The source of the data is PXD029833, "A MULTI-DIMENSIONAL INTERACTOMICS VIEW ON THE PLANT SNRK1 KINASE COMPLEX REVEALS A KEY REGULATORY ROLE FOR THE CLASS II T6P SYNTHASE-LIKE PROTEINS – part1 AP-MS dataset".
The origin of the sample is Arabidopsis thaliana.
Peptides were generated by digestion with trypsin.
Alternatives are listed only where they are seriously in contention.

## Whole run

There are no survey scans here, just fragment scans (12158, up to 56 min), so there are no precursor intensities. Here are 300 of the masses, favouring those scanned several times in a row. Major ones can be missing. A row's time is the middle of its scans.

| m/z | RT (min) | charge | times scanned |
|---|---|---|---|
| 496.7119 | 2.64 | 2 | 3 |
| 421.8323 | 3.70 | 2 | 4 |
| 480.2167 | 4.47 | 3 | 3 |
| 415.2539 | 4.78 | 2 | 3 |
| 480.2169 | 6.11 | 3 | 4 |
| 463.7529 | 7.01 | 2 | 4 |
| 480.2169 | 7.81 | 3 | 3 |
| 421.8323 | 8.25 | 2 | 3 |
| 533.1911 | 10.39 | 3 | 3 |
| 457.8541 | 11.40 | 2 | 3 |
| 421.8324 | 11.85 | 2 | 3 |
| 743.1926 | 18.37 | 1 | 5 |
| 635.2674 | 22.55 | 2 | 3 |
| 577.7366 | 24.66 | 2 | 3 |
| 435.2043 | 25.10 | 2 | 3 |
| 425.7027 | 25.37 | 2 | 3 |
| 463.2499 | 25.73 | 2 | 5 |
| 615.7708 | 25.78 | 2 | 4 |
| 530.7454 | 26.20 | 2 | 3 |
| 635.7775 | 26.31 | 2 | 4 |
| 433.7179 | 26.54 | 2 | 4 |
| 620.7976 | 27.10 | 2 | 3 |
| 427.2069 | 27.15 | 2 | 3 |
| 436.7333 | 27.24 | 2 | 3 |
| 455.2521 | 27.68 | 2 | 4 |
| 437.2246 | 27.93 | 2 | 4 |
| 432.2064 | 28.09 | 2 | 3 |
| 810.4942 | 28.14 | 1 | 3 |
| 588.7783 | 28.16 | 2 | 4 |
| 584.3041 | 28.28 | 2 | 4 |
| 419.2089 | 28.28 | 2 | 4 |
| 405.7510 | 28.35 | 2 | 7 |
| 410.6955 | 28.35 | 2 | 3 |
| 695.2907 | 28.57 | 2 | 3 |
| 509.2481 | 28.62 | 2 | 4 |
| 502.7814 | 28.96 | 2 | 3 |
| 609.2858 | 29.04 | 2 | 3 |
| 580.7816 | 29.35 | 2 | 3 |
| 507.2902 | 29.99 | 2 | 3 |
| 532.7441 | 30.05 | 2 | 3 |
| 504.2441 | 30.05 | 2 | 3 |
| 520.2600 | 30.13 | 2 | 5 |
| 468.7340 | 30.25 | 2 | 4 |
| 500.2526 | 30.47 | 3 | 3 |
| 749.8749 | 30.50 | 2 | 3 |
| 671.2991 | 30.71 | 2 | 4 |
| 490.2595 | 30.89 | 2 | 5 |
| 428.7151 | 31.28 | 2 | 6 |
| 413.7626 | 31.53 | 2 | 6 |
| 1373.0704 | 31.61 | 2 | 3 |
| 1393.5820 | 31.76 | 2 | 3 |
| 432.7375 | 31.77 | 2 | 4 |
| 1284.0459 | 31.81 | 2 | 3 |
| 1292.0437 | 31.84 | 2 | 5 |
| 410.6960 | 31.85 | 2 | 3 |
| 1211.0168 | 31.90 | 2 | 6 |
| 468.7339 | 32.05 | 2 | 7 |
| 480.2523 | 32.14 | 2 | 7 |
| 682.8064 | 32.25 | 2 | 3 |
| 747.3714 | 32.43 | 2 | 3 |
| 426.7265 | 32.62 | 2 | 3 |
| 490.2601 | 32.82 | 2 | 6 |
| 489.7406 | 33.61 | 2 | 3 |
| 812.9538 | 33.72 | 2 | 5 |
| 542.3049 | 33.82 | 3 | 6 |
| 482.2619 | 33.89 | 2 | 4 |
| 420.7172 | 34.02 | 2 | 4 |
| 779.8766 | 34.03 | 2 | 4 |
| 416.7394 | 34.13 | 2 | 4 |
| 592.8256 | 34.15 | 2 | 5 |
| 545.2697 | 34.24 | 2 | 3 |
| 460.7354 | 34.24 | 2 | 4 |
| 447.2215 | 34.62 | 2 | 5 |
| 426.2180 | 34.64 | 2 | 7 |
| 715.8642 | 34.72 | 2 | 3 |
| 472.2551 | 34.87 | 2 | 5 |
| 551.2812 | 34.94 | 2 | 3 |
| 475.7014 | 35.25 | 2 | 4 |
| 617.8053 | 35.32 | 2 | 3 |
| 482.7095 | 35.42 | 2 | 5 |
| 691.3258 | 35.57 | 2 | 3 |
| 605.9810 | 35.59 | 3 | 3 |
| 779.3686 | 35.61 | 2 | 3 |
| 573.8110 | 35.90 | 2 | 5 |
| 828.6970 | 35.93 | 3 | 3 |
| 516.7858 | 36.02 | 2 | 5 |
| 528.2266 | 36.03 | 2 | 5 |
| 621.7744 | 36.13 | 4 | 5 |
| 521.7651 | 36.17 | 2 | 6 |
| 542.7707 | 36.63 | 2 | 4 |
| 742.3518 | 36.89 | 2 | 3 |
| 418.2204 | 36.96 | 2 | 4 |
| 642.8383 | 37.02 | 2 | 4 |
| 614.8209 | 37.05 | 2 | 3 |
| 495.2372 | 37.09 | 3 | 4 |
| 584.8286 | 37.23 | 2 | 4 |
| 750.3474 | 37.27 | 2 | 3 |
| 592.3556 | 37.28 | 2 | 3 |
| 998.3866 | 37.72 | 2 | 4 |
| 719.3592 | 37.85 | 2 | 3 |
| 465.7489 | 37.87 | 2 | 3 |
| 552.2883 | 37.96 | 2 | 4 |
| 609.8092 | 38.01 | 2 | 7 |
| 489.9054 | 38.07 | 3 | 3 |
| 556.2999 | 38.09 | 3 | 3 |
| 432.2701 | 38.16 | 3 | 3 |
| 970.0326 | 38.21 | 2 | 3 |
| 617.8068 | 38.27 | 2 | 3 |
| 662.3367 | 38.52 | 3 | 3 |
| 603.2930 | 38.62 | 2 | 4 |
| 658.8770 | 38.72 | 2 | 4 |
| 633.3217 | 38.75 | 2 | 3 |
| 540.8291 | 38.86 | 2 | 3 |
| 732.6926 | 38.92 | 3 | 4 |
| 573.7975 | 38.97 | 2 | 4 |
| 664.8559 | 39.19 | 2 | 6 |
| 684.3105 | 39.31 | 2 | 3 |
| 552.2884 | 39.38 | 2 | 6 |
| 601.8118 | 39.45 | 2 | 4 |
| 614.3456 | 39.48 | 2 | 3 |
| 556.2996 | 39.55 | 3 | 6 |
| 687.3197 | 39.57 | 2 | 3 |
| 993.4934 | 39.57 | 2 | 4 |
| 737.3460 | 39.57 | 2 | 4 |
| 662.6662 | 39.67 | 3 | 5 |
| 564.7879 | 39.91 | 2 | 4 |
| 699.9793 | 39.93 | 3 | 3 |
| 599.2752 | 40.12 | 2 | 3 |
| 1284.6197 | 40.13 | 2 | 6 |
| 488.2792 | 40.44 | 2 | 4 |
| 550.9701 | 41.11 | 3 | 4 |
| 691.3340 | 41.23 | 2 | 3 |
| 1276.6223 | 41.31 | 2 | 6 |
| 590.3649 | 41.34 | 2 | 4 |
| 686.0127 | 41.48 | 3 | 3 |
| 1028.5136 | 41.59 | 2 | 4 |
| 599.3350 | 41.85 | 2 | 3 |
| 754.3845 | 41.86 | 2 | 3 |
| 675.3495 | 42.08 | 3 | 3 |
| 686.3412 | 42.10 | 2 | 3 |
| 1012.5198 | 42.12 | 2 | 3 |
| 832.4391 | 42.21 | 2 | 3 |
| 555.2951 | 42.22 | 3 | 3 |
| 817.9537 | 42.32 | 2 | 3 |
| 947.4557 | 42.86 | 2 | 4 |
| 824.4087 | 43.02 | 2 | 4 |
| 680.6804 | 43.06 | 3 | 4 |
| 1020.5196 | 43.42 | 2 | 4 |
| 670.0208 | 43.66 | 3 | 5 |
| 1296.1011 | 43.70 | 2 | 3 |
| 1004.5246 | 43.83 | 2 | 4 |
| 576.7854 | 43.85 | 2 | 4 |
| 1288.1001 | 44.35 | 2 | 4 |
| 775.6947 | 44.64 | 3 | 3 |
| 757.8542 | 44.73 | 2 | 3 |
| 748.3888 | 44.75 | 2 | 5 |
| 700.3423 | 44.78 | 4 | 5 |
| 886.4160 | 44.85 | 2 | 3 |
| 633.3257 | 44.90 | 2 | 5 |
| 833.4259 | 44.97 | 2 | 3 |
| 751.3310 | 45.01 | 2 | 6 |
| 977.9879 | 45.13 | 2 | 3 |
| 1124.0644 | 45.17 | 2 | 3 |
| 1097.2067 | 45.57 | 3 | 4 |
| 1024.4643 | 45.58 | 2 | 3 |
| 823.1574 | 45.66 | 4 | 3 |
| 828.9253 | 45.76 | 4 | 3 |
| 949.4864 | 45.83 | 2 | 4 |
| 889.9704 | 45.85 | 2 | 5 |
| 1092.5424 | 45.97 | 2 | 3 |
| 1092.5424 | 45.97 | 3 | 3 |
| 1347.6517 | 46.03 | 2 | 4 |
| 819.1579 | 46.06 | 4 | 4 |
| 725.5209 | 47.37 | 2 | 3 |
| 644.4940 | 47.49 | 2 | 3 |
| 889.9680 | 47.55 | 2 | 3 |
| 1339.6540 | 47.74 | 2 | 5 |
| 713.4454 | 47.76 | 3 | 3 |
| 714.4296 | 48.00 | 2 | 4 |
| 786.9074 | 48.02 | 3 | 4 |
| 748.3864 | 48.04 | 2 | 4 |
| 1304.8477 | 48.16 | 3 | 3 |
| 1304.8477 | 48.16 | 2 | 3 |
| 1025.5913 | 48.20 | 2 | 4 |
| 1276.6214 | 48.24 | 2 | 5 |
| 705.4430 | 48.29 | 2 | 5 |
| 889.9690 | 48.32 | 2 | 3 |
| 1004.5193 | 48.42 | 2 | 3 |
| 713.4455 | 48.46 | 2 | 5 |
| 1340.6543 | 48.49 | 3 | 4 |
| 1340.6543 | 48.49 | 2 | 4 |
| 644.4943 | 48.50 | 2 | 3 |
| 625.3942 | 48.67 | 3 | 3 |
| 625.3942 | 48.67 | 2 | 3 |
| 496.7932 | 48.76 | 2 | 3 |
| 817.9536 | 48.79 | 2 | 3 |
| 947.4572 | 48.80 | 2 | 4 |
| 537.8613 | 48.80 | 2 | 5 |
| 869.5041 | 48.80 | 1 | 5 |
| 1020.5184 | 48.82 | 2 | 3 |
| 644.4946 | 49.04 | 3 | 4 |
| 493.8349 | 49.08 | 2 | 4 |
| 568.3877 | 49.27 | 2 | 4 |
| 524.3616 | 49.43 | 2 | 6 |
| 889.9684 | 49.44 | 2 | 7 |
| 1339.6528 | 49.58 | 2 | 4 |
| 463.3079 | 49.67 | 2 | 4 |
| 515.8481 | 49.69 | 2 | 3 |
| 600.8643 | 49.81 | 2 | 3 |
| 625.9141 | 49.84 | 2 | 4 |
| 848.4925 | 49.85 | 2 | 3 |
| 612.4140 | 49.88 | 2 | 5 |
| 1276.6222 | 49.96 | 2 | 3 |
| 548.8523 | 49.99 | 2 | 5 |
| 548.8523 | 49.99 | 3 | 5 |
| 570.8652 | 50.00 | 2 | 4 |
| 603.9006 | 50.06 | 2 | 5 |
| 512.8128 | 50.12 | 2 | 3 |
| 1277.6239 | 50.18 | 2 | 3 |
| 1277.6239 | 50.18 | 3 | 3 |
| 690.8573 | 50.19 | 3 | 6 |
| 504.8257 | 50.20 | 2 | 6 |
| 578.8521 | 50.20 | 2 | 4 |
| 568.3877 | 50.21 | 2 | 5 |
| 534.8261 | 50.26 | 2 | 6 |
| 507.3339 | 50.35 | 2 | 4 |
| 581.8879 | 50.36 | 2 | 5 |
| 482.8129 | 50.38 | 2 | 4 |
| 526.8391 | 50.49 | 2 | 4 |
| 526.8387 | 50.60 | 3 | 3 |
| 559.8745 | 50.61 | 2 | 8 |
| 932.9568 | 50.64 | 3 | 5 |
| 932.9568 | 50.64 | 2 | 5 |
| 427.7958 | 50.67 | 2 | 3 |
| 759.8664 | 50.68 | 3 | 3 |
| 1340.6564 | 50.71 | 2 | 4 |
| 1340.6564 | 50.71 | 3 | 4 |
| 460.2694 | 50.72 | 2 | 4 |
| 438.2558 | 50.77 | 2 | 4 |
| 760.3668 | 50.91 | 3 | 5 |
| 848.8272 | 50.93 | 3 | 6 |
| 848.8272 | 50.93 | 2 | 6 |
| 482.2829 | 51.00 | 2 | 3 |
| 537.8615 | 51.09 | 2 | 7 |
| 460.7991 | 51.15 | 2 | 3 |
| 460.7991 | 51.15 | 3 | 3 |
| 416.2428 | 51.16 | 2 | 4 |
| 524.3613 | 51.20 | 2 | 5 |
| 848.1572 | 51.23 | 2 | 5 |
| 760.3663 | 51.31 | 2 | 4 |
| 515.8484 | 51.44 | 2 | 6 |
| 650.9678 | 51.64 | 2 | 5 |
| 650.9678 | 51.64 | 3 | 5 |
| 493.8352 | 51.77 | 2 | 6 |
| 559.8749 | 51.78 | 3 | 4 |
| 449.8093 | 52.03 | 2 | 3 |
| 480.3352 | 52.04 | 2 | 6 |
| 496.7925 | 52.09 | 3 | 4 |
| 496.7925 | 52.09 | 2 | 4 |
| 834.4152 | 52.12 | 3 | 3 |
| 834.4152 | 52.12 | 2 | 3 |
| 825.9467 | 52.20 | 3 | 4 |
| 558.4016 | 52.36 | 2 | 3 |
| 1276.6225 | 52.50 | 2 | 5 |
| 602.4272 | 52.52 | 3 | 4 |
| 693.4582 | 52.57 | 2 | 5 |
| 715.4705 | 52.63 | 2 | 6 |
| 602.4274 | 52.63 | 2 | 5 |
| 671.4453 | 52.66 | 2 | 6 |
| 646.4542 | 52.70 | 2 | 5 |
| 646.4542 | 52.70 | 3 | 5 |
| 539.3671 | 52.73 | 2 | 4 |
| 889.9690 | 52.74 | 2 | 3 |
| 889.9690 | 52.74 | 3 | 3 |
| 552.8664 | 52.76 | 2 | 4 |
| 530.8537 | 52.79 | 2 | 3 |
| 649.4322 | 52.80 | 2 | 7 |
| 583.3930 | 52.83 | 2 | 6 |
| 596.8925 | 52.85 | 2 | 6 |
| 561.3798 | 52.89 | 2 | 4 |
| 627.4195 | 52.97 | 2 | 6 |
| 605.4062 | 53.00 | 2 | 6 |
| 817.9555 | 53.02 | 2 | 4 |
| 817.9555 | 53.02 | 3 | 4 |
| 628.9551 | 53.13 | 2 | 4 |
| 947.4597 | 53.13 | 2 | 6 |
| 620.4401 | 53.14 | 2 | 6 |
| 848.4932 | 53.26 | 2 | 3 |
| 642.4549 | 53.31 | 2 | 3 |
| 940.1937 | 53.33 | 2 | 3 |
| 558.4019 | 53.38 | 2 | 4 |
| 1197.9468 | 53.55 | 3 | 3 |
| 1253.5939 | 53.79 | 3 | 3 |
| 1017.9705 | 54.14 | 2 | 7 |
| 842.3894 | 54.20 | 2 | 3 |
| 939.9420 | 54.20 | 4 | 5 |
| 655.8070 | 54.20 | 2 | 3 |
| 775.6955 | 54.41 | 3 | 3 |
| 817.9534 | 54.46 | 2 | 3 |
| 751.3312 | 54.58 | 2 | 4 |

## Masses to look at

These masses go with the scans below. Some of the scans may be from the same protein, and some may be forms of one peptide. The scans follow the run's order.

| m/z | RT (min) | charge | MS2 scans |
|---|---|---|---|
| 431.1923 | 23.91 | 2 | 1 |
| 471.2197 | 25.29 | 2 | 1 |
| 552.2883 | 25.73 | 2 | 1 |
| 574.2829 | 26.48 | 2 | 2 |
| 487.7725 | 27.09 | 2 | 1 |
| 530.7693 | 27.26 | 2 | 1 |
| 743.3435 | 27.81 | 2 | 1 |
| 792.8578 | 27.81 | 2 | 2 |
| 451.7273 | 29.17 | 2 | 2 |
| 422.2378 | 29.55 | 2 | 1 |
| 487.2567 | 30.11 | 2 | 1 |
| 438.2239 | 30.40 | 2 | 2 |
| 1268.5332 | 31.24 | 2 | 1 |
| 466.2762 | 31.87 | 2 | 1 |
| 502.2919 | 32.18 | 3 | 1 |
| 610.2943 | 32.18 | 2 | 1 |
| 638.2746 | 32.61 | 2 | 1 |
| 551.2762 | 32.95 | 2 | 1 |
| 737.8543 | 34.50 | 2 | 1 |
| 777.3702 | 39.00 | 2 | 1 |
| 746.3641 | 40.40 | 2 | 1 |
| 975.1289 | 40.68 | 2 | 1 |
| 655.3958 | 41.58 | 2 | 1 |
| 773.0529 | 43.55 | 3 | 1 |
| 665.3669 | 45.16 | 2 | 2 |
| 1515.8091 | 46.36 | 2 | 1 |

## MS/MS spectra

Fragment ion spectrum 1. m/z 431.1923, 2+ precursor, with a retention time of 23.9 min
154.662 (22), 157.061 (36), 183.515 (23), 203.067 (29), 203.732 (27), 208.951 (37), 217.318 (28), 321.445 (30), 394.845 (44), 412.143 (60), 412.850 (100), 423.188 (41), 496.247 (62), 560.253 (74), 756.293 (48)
Call: SDVHM[Oxidation]EK
ID confidence: probable, 95%
Labelled peaks: 423.19 (y3), 560.25 (y4), 203.07 (b2)

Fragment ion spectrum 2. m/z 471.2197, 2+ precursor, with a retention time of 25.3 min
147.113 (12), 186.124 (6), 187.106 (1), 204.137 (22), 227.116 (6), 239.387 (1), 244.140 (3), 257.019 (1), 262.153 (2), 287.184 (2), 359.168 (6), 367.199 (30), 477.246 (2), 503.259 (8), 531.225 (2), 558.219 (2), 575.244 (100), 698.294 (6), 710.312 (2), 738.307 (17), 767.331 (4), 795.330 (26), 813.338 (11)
Call: SRDTDYGK
ID confidence: secure, 99%
Labelled peaks: 147.11 (y1), 204.14 (y2), 367.20 (y3), 244.14 (b2), 359.17 (b3), 575.24 (b5), 738.31 (b6), 795.33 (b7), 186.12 (y2-H2O), 187.11 (y2-NH3), 227.12 (b2-NH3), 558.22 (b5-NH3), 710.31 (a6), 767.33 (a7)

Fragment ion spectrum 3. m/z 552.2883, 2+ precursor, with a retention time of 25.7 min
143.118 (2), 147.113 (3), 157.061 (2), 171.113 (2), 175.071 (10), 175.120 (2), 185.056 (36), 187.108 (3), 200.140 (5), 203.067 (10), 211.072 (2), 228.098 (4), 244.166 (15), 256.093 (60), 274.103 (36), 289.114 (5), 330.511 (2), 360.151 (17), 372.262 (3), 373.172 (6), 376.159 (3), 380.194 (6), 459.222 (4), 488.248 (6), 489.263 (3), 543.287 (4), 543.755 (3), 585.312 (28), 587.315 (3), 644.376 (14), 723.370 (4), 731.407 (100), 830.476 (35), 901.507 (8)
Call: DSAVSSNAKPK
ID confidence: secure, 99%
Labelled peaks: 147.11 (y1), 244.17 (y2), 372.26 (y3), 644.38 (y6), 731.41 (y7), 830.48 (y8), 901.51 (y9), 203.07 (b2), 274.10 (b3), 373.17 (b4), 185.06 (b2-H2O), 256.09 (b3-H2O), 175.07 (a2), 543.29 (precursor-H2O++), 143.12 (int. AV-CO), 171.11 (int. AV), 187.11 (int. VS), 200.14 (int. AK), 289.11 (int. SSN), 360.15 (int. SSNA)

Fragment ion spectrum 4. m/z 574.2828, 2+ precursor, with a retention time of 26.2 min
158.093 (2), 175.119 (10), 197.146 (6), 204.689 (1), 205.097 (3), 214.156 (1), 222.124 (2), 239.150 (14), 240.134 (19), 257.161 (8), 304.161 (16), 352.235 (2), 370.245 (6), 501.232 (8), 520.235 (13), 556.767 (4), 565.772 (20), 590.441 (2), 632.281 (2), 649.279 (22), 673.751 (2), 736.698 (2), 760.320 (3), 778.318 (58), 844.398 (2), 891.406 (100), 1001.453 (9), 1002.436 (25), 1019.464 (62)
Call: KQIEESEER
ID confidence: secure, 99%
Labelled peaks: 175.12 (y1), 304.16 (y2), 520.24 (y4), 649.28 (y5), 778.32 (y6), 891.41 (y7), 1019.46 (y8), 257.16 (b2), 370.25 (b3), 844.40 (b7), 158.09 (y1-NH3), 1001.45 (y8-H2O), 1002.44 (y8-NH3), 501.23 (y8-H2O++), 239.15 (b2-H2O), 240.13 (b2-NH3), 352.24 (b3-H2O), 565.77 (precursor-NH3++)

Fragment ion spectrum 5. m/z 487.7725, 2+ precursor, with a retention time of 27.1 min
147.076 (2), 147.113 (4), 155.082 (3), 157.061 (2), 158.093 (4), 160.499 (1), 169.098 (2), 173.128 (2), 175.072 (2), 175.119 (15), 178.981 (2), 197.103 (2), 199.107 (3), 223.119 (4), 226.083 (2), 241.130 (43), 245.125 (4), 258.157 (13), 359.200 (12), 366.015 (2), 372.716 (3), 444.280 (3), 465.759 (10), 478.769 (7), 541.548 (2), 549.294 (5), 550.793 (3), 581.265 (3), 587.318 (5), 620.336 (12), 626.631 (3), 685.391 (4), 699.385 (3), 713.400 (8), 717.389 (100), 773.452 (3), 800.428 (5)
Call: TRPASSLSR
ID confidence: secure, 99%
Labelled peaks: 175.12 (y1), 549.29 (y5), 620.34 (y6), 717.39 (y7), 359.20 (y7++), 258.16 (b2), 713.40 (b7), 800.43 (b8), 158.09 (y1-NH3), 245.13 (y2-NH3), 699.39 (y7-H2O), 241.13 (b2-NH3), 478.77 (precursor-H2O++), 147.08 (int. SS-CO), 157.06 (int. SS-H2O), 169.10 (int. PA), 175.07 (int. SS)

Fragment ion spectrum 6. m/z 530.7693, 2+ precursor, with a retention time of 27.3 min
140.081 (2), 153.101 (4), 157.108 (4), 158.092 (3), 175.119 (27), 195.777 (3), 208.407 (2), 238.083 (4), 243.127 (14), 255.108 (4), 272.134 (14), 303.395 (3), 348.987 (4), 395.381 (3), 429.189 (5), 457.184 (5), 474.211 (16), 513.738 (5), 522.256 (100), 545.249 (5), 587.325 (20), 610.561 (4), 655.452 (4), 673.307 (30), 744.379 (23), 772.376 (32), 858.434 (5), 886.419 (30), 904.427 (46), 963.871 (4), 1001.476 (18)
Call: RMGEAQVNR
ID confidence: secure, 99%
Labelled peaks: 175.12 (y1), 587.33 (y5), 904.43 (y8), 474.21 (b4), 545.25 (b5), 673.31 (b6), 772.38 (b7), 886.42 (b8), 157.11 (y1-H2O), 158.09 (y1-NH3), 272.13 (y2-NH3), 457.18 (b4-NH3), 744.38 (a7), 522.26 (precursor-NH3++)

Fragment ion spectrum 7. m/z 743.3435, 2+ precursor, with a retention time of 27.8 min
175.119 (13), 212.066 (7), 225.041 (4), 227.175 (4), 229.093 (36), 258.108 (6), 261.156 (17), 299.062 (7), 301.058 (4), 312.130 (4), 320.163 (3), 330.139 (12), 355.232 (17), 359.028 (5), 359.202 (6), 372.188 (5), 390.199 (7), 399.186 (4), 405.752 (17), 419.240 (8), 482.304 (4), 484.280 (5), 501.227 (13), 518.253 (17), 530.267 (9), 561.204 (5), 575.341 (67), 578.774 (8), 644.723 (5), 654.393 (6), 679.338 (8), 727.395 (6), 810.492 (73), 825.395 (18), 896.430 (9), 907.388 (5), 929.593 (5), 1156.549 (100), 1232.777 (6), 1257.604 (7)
Call: NNTPYAGTHGNPSR
ID confidence: secure, 99%
Labelled peaks: 175.12 (y1), 359.20 (y3), 530.27 (y5), 825.40 (y8), 896.43 (y9), 1156.55 (y11), 578.77 (y11++), 1257.60 (y12), 229.09 (b2), 330.14 (b3), 212.07 (b2-NH3), 312.13 (b3-H2O)

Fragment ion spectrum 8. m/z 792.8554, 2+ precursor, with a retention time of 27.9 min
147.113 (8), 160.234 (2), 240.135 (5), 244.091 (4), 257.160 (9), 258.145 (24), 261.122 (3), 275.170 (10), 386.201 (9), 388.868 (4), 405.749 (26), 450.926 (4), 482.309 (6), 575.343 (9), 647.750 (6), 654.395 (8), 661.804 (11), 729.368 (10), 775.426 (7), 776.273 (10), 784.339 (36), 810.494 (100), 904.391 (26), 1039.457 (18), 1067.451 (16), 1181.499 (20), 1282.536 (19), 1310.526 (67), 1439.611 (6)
Call: FDRENQNYNEQK
ID confidence: secure, 99%
Labelled peaks: 147.11 (y1), 275.17 (y2), 661.80 (y10++), 904.39 (b7), 1067.45 (b8), 1181.50 (b9), 1310.53 (b10), 257.16 (y2-H2O), 258.15 (y2-NH3), 386.20 (y3-H2O), 1039.46 (a8), 1282.54 (a10), 784.34 (precursor-NH3++), 244.09 (int. EN)

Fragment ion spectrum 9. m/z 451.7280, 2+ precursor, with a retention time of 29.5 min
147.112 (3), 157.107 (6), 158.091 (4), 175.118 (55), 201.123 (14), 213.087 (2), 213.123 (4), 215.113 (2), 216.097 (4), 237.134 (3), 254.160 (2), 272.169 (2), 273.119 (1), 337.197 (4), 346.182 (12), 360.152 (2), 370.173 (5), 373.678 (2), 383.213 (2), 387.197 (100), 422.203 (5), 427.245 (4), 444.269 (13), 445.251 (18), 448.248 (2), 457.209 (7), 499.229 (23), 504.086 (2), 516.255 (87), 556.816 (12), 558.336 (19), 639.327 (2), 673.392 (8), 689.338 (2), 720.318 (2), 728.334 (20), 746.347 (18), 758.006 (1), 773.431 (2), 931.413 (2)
Call: RPFDPDR
ID confidence: probable, 95%
Labelled peaks: 175.12 (y1), 387.20 (y3), 746.35 (y6), 373.68 (y6++), 254.16 (b2), 516.26 (b4), 728.33 (b6), 157.11 (y1-H2O), 158.09 (y1-NH3), 273.12 (y2-NH3), 370.17 (y3-NH3), 237.13 (b2-NH3), 499.23 (b4-NH3), 213.09 (int. DP), 360.15 (int. PFD), 457.21 (int. PFDP)

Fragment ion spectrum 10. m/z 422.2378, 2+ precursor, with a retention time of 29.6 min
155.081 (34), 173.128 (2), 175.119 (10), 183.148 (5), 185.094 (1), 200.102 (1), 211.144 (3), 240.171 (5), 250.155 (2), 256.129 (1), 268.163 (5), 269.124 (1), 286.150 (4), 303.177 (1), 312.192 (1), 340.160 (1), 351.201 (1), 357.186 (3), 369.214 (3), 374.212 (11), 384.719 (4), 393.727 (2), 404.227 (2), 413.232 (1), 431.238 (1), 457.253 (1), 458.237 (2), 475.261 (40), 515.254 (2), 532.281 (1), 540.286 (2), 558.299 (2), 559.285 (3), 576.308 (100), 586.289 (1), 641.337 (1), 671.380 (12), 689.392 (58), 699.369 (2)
Call: GPLTTAQR
ID confidence: secure, 99%
Labelled peaks: 175.12 (y1), 303.18 (y2), 374.21 (y3), 475.26 (y4), 576.31 (y5), 689.39 (y6), 393.73 (y7++), 155.08 (b2), 268.16 (b3), 369.21 (b4), 286.15 (y2-NH3), 357.19 (y3-NH3), 457.25 (y4-H2O), 458.24 (y4-NH3), 558.30 (y5-H2O), 559.29 (y5-NH3), 671.38 (y6-H2O), 384.72 (y7-H2O++), 250.16 (b3-H2O), 351.20 (b4-H2O), 240.17 (a3), 413.23 (precursor-H2O++), 183.15 (int. PL-CO), 200.10 (int. AQ), 211.14 (int. PL), 312.19 (int. PLT)

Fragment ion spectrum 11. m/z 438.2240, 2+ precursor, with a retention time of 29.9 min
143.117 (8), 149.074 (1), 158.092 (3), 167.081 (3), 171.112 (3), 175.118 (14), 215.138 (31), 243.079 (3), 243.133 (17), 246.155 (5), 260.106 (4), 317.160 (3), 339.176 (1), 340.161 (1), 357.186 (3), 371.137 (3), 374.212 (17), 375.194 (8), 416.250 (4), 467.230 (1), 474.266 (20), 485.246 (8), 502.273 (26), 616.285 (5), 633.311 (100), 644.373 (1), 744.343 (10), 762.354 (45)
Call: LEMQQAR
ID confidence: secure, 99%
Labelled peaks: 175.12 (y1), 246.16 (y2), 374.21 (y3), 502.27 (y4), 633.31 (y5), 317.16 (y5++), 762.35 (y6), 243.13 (b2), 158.09 (y1-NH3), 357.19 (y3-NH3), 485.25 (y4-NH3), 616.29 (y5-NH3), 744.34 (y6-H2O), 215.14 (a2), 260.11 (int. MQ)

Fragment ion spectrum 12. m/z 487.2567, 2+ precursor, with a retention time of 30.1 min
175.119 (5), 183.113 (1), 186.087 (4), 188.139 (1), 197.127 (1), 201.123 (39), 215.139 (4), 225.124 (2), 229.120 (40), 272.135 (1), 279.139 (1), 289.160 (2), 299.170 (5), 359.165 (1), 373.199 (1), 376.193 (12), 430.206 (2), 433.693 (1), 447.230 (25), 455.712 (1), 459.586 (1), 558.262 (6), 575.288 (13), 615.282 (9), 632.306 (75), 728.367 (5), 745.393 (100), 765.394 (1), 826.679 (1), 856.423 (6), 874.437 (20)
Call: VELGQASNR
ID confidence: secure, 99%
Labelled peaks: 175.12 (y1), 289.16 (y2), 376.19 (y3), 447.23 (y4), 575.29 (y5), 632.31 (y6), 745.39 (y7), 373.20 (y7++), 874.44 (y8), 229.12 (b2), 272.14 (y2-NH3), 359.17 (y3-NH3), 430.21 (y4-NH3), 558.26 (y5-NH3), 615.28 (y6-NH3), 728.37 (y7-NH3), 856.42 (y8-H2O), 201.12 (a2), 186.09 (int. GQ), 299.17 (int. LGQ)

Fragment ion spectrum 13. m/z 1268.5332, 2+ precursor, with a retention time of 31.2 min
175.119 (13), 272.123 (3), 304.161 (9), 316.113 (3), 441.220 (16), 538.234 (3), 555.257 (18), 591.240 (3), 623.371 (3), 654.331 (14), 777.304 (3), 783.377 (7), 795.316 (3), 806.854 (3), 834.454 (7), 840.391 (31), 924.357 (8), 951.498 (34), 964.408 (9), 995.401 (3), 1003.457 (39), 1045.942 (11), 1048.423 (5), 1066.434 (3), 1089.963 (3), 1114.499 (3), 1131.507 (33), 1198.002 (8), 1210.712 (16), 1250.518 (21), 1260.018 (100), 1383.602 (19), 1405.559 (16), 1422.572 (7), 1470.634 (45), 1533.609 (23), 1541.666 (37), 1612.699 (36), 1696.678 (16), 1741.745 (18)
Call: AAESSYGEEAASDHQYGEVNHER
ID confidence: secure, 99%
Labelled peaks: 175.12 (y1), 304.16 (y2), 441.22 (y3), 555.26 (y4), 654.33 (y5), 783.38 (y6), 840.39 (y7), 1003.46 (y8), 1131.51 (y9), 1383.60 (y11), 1470.63 (y12), 1541.67 (y13), 1612.70 (y14), 806.85 (y14++), 1741.75 (y15), 964.41 (y17++), 1045.94 (y18++), 272.12 (b3), 795.32 (b8), 924.36 (b9), 995.40 (b10), 1066.43 (b11), 1405.56 (b14), 1533.61 (b15), 1696.68 (b16), 1048.42 (b20++), 538.23 (y4-NH3), 1114.50 (y9-NH3), 591.24 (b6-H2O), 777.30 (b8-H2O), 1260.02 (precursor-NH3++), 316.11 (int. GEE)

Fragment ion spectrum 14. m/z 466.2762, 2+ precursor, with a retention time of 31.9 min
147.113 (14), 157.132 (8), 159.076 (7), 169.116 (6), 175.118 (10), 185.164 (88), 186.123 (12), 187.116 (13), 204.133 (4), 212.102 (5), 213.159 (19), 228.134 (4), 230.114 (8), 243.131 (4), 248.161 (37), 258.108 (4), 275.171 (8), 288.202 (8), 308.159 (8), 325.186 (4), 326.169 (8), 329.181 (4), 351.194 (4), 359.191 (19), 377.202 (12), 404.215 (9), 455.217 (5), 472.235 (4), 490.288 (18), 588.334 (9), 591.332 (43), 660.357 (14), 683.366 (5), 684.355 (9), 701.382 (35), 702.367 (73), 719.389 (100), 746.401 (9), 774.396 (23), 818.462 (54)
Call: IVQTLETK
ID confidence: secure, 99%
Labelled peaks: 147.11 (y1), 248.16 (y2), 377.20 (y3), 490.29 (y4), 591.33 (y5), 719.39 (y6), 818.46 (y7), 213.16 (b2), 359.19 (y3-H2O), 701.38 (y6-H2O), 702.37 (y6-NH3), 351.19 (y6-H2O++), 185.16 (a2), 212.10 (int. QT-H2O), 228.13 (int. VQ), 230.11 (int. QT), 243.13 (int. LE), 329.18 (int. VQT), 472.24 (int. QTLE)

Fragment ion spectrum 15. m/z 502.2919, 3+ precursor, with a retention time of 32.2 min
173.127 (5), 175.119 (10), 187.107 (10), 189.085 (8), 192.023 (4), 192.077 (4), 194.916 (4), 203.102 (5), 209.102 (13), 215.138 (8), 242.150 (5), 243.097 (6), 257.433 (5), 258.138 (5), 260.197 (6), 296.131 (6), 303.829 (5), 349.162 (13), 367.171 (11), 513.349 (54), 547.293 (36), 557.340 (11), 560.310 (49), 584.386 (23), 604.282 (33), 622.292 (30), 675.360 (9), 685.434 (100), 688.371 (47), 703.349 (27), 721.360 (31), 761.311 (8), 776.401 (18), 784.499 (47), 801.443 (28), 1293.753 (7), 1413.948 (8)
Call: AHSAPGTVVTAPLRK
ID confidence: secure, 99%
Labelled peaks: 513.35 (y4), 584.39 (y5), 685.43 (y6), 784.50 (y7), 209.10 (b2), 296.13 (b3), 367.17 (b4), 622.29 (b7), 721.36 (b8), 349.16 (b4-H2O), 604.28 (b7-H2O), 703.35 (b8-H2O)

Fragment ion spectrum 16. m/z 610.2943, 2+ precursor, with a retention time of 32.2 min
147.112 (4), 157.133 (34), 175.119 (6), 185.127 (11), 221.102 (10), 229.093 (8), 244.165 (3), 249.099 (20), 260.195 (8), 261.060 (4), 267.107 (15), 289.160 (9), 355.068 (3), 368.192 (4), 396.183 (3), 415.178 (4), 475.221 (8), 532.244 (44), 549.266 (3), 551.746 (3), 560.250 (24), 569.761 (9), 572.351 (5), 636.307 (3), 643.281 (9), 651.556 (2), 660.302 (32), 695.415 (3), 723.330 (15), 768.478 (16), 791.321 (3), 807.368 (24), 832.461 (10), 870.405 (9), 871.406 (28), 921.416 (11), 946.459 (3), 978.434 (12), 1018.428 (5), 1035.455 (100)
Call: AIGGNFQGGENR
ID confidence: secure, 99%
Labelled peaks: 175.12 (y1), 289.16 (y2), 475.22 (y4), 532.24 (y5), 660.30 (y6), 807.37 (y7), 921.42 (y8), 978.43 (y9), 1035.46 (y10), 185.13 (b2), 643.28 (y6-NH3), 1018.43 (y10-NH3), 396.18 (b5-NH3), 157.13 (a2), 229.09 (int. GGN)

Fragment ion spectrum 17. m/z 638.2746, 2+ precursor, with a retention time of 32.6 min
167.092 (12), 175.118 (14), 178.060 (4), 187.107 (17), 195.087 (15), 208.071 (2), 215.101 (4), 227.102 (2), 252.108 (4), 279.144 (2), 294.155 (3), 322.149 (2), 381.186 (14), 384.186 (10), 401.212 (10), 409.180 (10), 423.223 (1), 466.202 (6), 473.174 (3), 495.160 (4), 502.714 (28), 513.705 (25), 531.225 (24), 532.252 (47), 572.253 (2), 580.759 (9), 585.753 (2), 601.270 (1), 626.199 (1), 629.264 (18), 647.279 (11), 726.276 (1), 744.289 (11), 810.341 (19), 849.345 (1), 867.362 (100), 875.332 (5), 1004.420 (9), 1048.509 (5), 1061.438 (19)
Call: DVGHGYDMPER
ID confidence: secure, 99%
Labelled peaks: 175.12 (y1), 401.21 (y3), 532.25 (y4), 647.28 (y5), 810.34 (y6), 867.36 (y7), 1004.42 (y8), 502.71 (y8++), 1061.44 (y9), 531.23 (y9++), 580.76 (y10++), 215.10 (b2), 409.18 (b4), 466.20 (b5), 629.26 (b6), 744.29 (b7), 875.33 (b8), 384.19 (y3-NH3), 849.35 (y7-H2O), 726.28 (b7-H2O), 187.11 (a2), 381.19 (a4), 601.27 (a6), 167.09 (int. GH-CO), 195.09 (int. GH), 227.10 (int. PE), 252.11 (int. GHG), 294.16 (int. VGH), 473.17 (int. HGYD)

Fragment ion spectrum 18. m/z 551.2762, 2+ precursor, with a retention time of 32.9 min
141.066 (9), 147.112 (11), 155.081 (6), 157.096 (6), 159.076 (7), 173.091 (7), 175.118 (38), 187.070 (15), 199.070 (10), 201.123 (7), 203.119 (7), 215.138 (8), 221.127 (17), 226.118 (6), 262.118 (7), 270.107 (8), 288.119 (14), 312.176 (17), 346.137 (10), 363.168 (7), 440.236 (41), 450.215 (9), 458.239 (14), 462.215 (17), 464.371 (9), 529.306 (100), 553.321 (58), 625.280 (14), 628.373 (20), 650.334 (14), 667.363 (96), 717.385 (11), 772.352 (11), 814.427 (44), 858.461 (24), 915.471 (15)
Call: ADTFNLQHR
ID confidence: secure, 99%
Labelled peaks: 175.12 (y1), 312.18 (y2), 440.24 (y3), 553.32 (y4), 667.36 (y5), 814.43 (y6), 915.47 (y7), 458.24 (y7++), 187.07 (b2), 288.12 (b3), 650.33 (y5-NH3), 270.11 (b3-H2O), 772.35 (b7-H2O), 159.08 (a2), 262.12 (int. FN)

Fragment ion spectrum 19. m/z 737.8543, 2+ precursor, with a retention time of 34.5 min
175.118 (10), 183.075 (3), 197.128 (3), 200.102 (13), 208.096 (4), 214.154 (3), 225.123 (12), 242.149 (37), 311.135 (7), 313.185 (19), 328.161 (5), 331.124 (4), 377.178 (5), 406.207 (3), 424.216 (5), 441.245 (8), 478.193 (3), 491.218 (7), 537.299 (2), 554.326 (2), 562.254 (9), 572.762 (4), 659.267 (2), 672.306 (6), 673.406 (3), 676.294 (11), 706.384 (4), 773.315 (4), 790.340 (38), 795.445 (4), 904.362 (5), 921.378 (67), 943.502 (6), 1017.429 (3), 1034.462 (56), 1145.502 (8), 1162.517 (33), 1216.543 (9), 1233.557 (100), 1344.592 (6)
Call: LQAQLMNNANSDR
ID confidence: secure, 99%
Labelled peaks: 175.12 (y1), 377.18 (y3), 491.22 (y4), 562.25 (y5), 676.29 (y6), 790.34 (y7), 921.38 (y8), 1034.46 (y9), 1162.52 (y10), 1233.56 (y11), 242.15 (b2), 313.19 (b3), 441.25 (b4), 554.33 (b5), 659.27 (y6-NH3), 773.32 (y7-NH3), 1017.43 (y9-NH3), 1145.50 (y10-NH3), 572.76 (y10-H2O++), 1344.59 (y12-NH3), 672.31 (y12-H2O++), 225.12 (b2-NH3), 424.22 (b4-NH3), 537.30 (b5-NH3), 214.15 (a2), 200.10 (int. QA), 328.16 (int. QAQ)

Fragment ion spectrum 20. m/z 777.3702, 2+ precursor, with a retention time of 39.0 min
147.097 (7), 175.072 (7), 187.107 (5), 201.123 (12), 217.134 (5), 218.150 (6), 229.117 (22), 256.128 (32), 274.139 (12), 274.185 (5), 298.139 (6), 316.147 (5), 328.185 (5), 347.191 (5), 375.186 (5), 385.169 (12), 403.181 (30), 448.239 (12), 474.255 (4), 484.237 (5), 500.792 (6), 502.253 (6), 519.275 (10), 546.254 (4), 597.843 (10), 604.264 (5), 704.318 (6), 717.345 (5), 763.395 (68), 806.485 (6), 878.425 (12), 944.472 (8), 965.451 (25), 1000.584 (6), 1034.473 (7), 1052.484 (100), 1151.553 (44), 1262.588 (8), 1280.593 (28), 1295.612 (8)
Call: SSVEVSSDPFATEAK
ID confidence: secure, 99%
Labelled peaks: 218.15 (y2), 347.19 (y3), 448.24 (y4), 519.28 (y5), 763.40 (y7), 878.43 (y8), 965.45 (y9), 1052.48 (y10), 1151.55 (y11), 1280.59 (y12), 175.07 (b2), 274.14 (b3), 403.18 (b4), 502.25 (b5), 201.12 (y2-NH3), 1034.47 (y10-H2O), 1262.59 (y12-H2O), 256.13 (b3-H2O), 385.17 (b4-H2O), 484.24 (b5-H2O), 375.19 (a4), 474.26 (a5), 187.11 (int. SV), 229.12 (int. VE), 298.14 (int. SVE-H2O), 316.15 (int. SVE), 328.19 (int. VEV), 546.25 (int. PFATE)

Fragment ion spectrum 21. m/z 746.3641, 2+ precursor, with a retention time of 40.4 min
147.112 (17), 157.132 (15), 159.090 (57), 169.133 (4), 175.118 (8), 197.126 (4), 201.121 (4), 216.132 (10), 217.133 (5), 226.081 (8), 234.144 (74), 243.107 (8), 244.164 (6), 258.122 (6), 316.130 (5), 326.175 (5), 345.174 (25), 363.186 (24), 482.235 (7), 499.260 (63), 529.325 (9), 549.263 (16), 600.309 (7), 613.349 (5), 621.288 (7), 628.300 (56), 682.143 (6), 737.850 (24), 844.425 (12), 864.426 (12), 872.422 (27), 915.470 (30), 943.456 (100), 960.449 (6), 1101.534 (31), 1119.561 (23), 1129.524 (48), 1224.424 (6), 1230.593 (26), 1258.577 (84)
Call: RGGIDEPFAWESK
ID confidence: secure, 99%
Labelled peaks: 147.11 (y1), 234.14 (y2), 363.19 (y3), 549.26 (y4), 864.43 (y7), 499.26 (b5), 628.30 (b6), 872.42 (b8), 943.46 (b9), 1129.52 (b10), 1258.58 (b11), 216.13 (y2-H2O), 345.17 (y3-H2O), 482.24 (b5-NH3), 600.31 (a6), 844.43 (a8), 1101.53 (a10), 737.85 (precursor-NH3++), 258.12 (int. AW), 316.13 (int. WE), 159.09 (imm. W)

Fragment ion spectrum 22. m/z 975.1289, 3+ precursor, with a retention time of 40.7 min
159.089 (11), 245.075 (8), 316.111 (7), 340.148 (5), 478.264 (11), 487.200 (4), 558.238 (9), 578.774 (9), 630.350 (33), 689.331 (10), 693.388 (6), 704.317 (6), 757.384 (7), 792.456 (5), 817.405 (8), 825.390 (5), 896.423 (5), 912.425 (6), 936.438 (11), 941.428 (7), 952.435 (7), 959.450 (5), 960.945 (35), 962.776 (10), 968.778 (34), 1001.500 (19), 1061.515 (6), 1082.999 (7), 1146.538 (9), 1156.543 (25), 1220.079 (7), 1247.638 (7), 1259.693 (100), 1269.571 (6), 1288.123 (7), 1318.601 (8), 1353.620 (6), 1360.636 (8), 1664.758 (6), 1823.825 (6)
Call: LPTGPYGAPFPPGPSNNTPYAGTHGNPSR picked at isotope +2
ID confidence: uncertain, 60%
Labelled peaks: 825.39 (y8), 896.42 (y9), 1156.54 (y11), 578.77 (y11++), 1823.83 (y18), 912.43 (y18++), 960.95 (y19++), 1083.00 (y21++), 757.38 (b8), 1001.50 (b10), 1353.62 (y13-H2O), 952.44 (y19-NH3++), 968.78 (precursor-NH3+++)

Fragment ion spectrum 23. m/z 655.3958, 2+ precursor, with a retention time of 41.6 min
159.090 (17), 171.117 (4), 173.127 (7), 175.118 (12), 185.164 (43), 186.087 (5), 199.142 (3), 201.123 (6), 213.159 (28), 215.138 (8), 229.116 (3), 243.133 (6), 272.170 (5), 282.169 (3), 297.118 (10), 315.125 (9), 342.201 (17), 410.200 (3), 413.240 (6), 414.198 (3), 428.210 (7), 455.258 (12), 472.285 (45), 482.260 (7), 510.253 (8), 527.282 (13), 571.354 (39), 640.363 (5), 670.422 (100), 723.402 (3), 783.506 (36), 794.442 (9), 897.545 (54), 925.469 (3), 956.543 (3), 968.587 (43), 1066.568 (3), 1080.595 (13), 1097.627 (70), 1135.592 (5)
Call: VIEANIVVPVTR
ID confidence: secure, 99%
Labelled peaks: 175.12 (y1), 472.29 (y4), 571.35 (y5), 670.42 (y6), 783.51 (y7), 897.55 (y8), 968.59 (y9), 1097.63 (y10), 213.16 (b2), 342.20 (b3), 413.24 (b4), 527.28 (b5), 640.36 (b6), 455.26 (y4-NH3), 1080.60 (y10-NH3), 510.25 (b5-NH3), 185.16 (a2), 173.13 (int. VT-CO), 186.09 (int. AN), 199.14 (int. VV), 201.12 (int. VT), 215.14 (int. IE-CO), 243.13 (int. IE), 428.21 (int. IEAN)

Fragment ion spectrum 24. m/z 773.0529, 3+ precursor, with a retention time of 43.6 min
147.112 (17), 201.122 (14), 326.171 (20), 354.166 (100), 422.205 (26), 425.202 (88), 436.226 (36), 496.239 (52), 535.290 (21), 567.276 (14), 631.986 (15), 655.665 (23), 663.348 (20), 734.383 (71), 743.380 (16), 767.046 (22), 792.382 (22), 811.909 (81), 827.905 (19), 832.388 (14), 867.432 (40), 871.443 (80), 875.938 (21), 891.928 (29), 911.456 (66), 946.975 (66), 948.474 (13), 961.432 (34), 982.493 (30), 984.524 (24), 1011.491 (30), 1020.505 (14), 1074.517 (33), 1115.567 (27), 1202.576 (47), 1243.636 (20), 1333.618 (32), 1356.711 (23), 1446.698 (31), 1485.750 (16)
Call: [Gln->pyro-Glu]-QELAAAQHEIQMLHAQIGSMK
ID confidence: secure, 99%
Labelled peaks: 147.11 (y1), 422.21 (y4), 535.29 (y5), 663.35 (y6), 734.38 (y7), 871.44 (y8), 436.23 (y8++), 984.52 (y9), 1115.57 (y10), 1243.64 (y11), 1356.71 (y12), 1485.75 (y13), 743.38 (y13++), 811.91 (y14++), 875.94 (y15++), 911.46 (y16++), 946.98 (y17++), 982.49 (y18++), 354.17 (b3), 425.20 (b4), 496.24 (b5), 567.28 (b6), 832.39 (b8), 961.43 (b9), 1074.52 (b10), 1202.58 (b11), 1333.62 (b12), 1446.70 (b13), 792.38 (b14++), 827.91 (b15++), 891.93 (b16++), 948.47 (b17++), 1020.51 (b19++), 867.43 (y15-NH3++), 1011.49 (b19-H2O++), 326.17 (a3), 767.05 (precursor-H2O+++)

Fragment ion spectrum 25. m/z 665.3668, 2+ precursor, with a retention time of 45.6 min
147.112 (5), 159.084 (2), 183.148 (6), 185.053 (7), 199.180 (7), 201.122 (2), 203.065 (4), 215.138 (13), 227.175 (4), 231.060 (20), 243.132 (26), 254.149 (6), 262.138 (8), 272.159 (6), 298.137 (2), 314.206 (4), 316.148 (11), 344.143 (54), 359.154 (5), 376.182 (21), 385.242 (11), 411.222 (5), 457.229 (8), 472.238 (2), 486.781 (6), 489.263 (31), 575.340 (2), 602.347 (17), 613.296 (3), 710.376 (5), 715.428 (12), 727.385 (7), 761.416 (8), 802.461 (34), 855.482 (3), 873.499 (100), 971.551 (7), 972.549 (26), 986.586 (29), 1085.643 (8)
Call: DDLIASLILNDK
ID confidence: secure, 99%
Labelled peaks: 147.11 (y1), 262.14 (y2), 376.18 (y3), 489.26 (y4), 602.35 (y5), 715.43 (y6), 802.46 (y7), 873.50 (y8), 986.59 (y9), 231.06 (b2), 344.14 (b3), 457.23 (b4), 359.15 (y3-NH3), 472.24 (y4-NH3), 855.48 (y8-H2O), 203.07 (a2), 316.15 (a3), 199.18 (int. LI-CO), 201.12 (int. SL), 227.18 (int. LI), 254.15 (int. IAS-H2O), 272.16 (int. IAS), 314.21 (int. SLI), 385.24 (int. LIAS)

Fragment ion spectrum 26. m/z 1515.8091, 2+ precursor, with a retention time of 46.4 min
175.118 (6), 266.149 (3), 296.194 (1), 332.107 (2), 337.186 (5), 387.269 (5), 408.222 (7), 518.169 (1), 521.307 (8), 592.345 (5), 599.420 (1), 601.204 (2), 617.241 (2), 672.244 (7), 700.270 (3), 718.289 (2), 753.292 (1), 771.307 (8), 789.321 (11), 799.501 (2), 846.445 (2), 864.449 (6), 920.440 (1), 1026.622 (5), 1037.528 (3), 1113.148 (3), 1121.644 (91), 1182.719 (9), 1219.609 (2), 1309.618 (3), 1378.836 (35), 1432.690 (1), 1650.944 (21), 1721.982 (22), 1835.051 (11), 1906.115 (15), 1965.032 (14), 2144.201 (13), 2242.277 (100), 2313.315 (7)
Call: ADSDEVTAPPAAAIAGSQPVGVNIAELVLVR
ID confidence: secure, 99%
Labelled peaks: 175.12 (y1), 387.27 (y3), 599.42 (y5), 799.50 (y7), 1026.62 (y9), 1182.72 (y11), 1378.84 (y13), 1650.94 (y16), 1721.98 (y17), 1835.05 (y18), 1906.12 (y19), 2242.28 (y23), 1121.64 (y23++), 2313.32 (y24), 518.17 (b5), 617.24 (b6), 718.29 (b7), 789.32 (b8), 1309.62 (b14), 700.27 (b7-H2O), 771.31 (b8-H2O), 266.15 (int. APP), 332.11 (int. SDE), 337.19 (int. APPA), 408.22 (int. PPAAA), 521.31 (int. PPAAAI)

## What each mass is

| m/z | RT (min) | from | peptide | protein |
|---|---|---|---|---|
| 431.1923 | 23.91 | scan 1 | SDVHM[Oxidation]EK | EBP2 |
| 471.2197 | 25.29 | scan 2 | SRDTDYGK | RRM domain-containing protein (A0A5S9YFG5) |
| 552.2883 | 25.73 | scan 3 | DSAVSSNAKPK | Calcyclin-binding protein (F4I4Q9) |
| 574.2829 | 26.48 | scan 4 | KQIEESEER | EBP2 |
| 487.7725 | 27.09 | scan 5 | TRPASSLSR | At4g28440 |
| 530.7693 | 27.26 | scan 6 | RMGEAQVNR | RRM domain-containing protein (A0A5S9YFG5) |
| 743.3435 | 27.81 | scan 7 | NNTPYAGTHGNPSR | FLXL2 |
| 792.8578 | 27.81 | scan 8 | FDRENQNYNEQK | hypothetical protein (A0A7G2F6T4) |
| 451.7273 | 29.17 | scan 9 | RPFDPDR | hypothetical protein (A0A7G2EN51) |
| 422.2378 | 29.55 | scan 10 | GPLTTAQR | TSN1 (or a close relative) |
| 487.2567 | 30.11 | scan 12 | VELGQASNR | RRM domain-containing protein (A0A5S9YFG5) |
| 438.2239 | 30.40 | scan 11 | LEMQQAR | FLXL2 |
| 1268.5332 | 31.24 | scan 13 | AAESSYGEEAASDHQYGEVNHER | RRM domain-containing protein (A0A5S9YFG5) |
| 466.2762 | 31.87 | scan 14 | IVQTLETK | Serine-threonine kinase receptor-associated protein (Q9SSS7) |
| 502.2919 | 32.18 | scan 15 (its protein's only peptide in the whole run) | AHSAPGTVVTAPLRK | DDB1- and CUL4-associated factor 13 (A0A7G2F4C7) (rests on one peptide) |
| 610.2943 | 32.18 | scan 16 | AIGGNFQGGENR | RRM domain-containing protein (A0A5S9YFG5) |
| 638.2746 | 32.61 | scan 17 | DVGHGYDMPER | RRM domain-containing protein (A0A5S9YFG5) |
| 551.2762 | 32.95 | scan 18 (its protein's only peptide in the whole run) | ADTFNLQHR | GYRA (rests on one peptide) |
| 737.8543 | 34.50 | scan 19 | LQAQLMNNANSDR | FLXL2 |
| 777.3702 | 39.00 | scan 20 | SSVEVSSDPFATEAK | TSN1 |
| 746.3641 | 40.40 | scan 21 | RGGIDEPFAWESK | TSN1 |
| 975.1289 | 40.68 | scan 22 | LPTGPYGAPFPPGPSNNTPYAGTHGNPSR picked at isotope +2 (uncertain) | FLXL2, if the peptide is right |
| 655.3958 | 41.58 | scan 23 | VIEANIVVPVTR | At4g28440 |
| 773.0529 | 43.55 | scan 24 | [Gln->pyro-Glu]-QELAAAQHEIQMLHAQIGSMK | FLXL2 |
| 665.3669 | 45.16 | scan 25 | DDLIASLILNDK | a variant or close relative of VDAC3 |
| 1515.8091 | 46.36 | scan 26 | ADSDEVTAPPAAAIAGSQPVGVNIAELVLVR | TSN1 |

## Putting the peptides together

- Scans 1 and 4: 2 peptides of Probable rRNA-processing protein EBP2 homolog (EBP2, Q9LUJ5). These scans cover residues 132-138 and 148-156 of its 293 residues.
- Scans 2, 6, 12, 13, 16 and 17: 6 peptides of RRM domain-containing protein (C24_LOCUS25672, A0A5S9YFG5). These scans cover residues 150-158, 315-323, 359-370, 530-552, 595-605 and 694-701 of its 708 residues.
- Scans 5 and 23: 2 peptides of Uncharacterized protein At4g28440 (At4g28440, O49453). These scans cover residues 41-52 and 54-62 of its 153 residues.
- Scans 7, 11, 19 and 24: 4 peptides of Protein FLX-like 2 (FLXL2, Q84TD8). These scans cover residues 88-108, 137-143, 229-241 and 345-358 of its 359 residues. Scan 22 may belong here too.
- Scans 10, 20, 21 and 26: 4 peptides of Ribonuclease TUDOR 1 (TSN1, Q8VZG7). These scans cover residues 54-66, 251-258, 265-279 and 489-519 of its 991 residues. 1 of the peptides could also come from a close relative.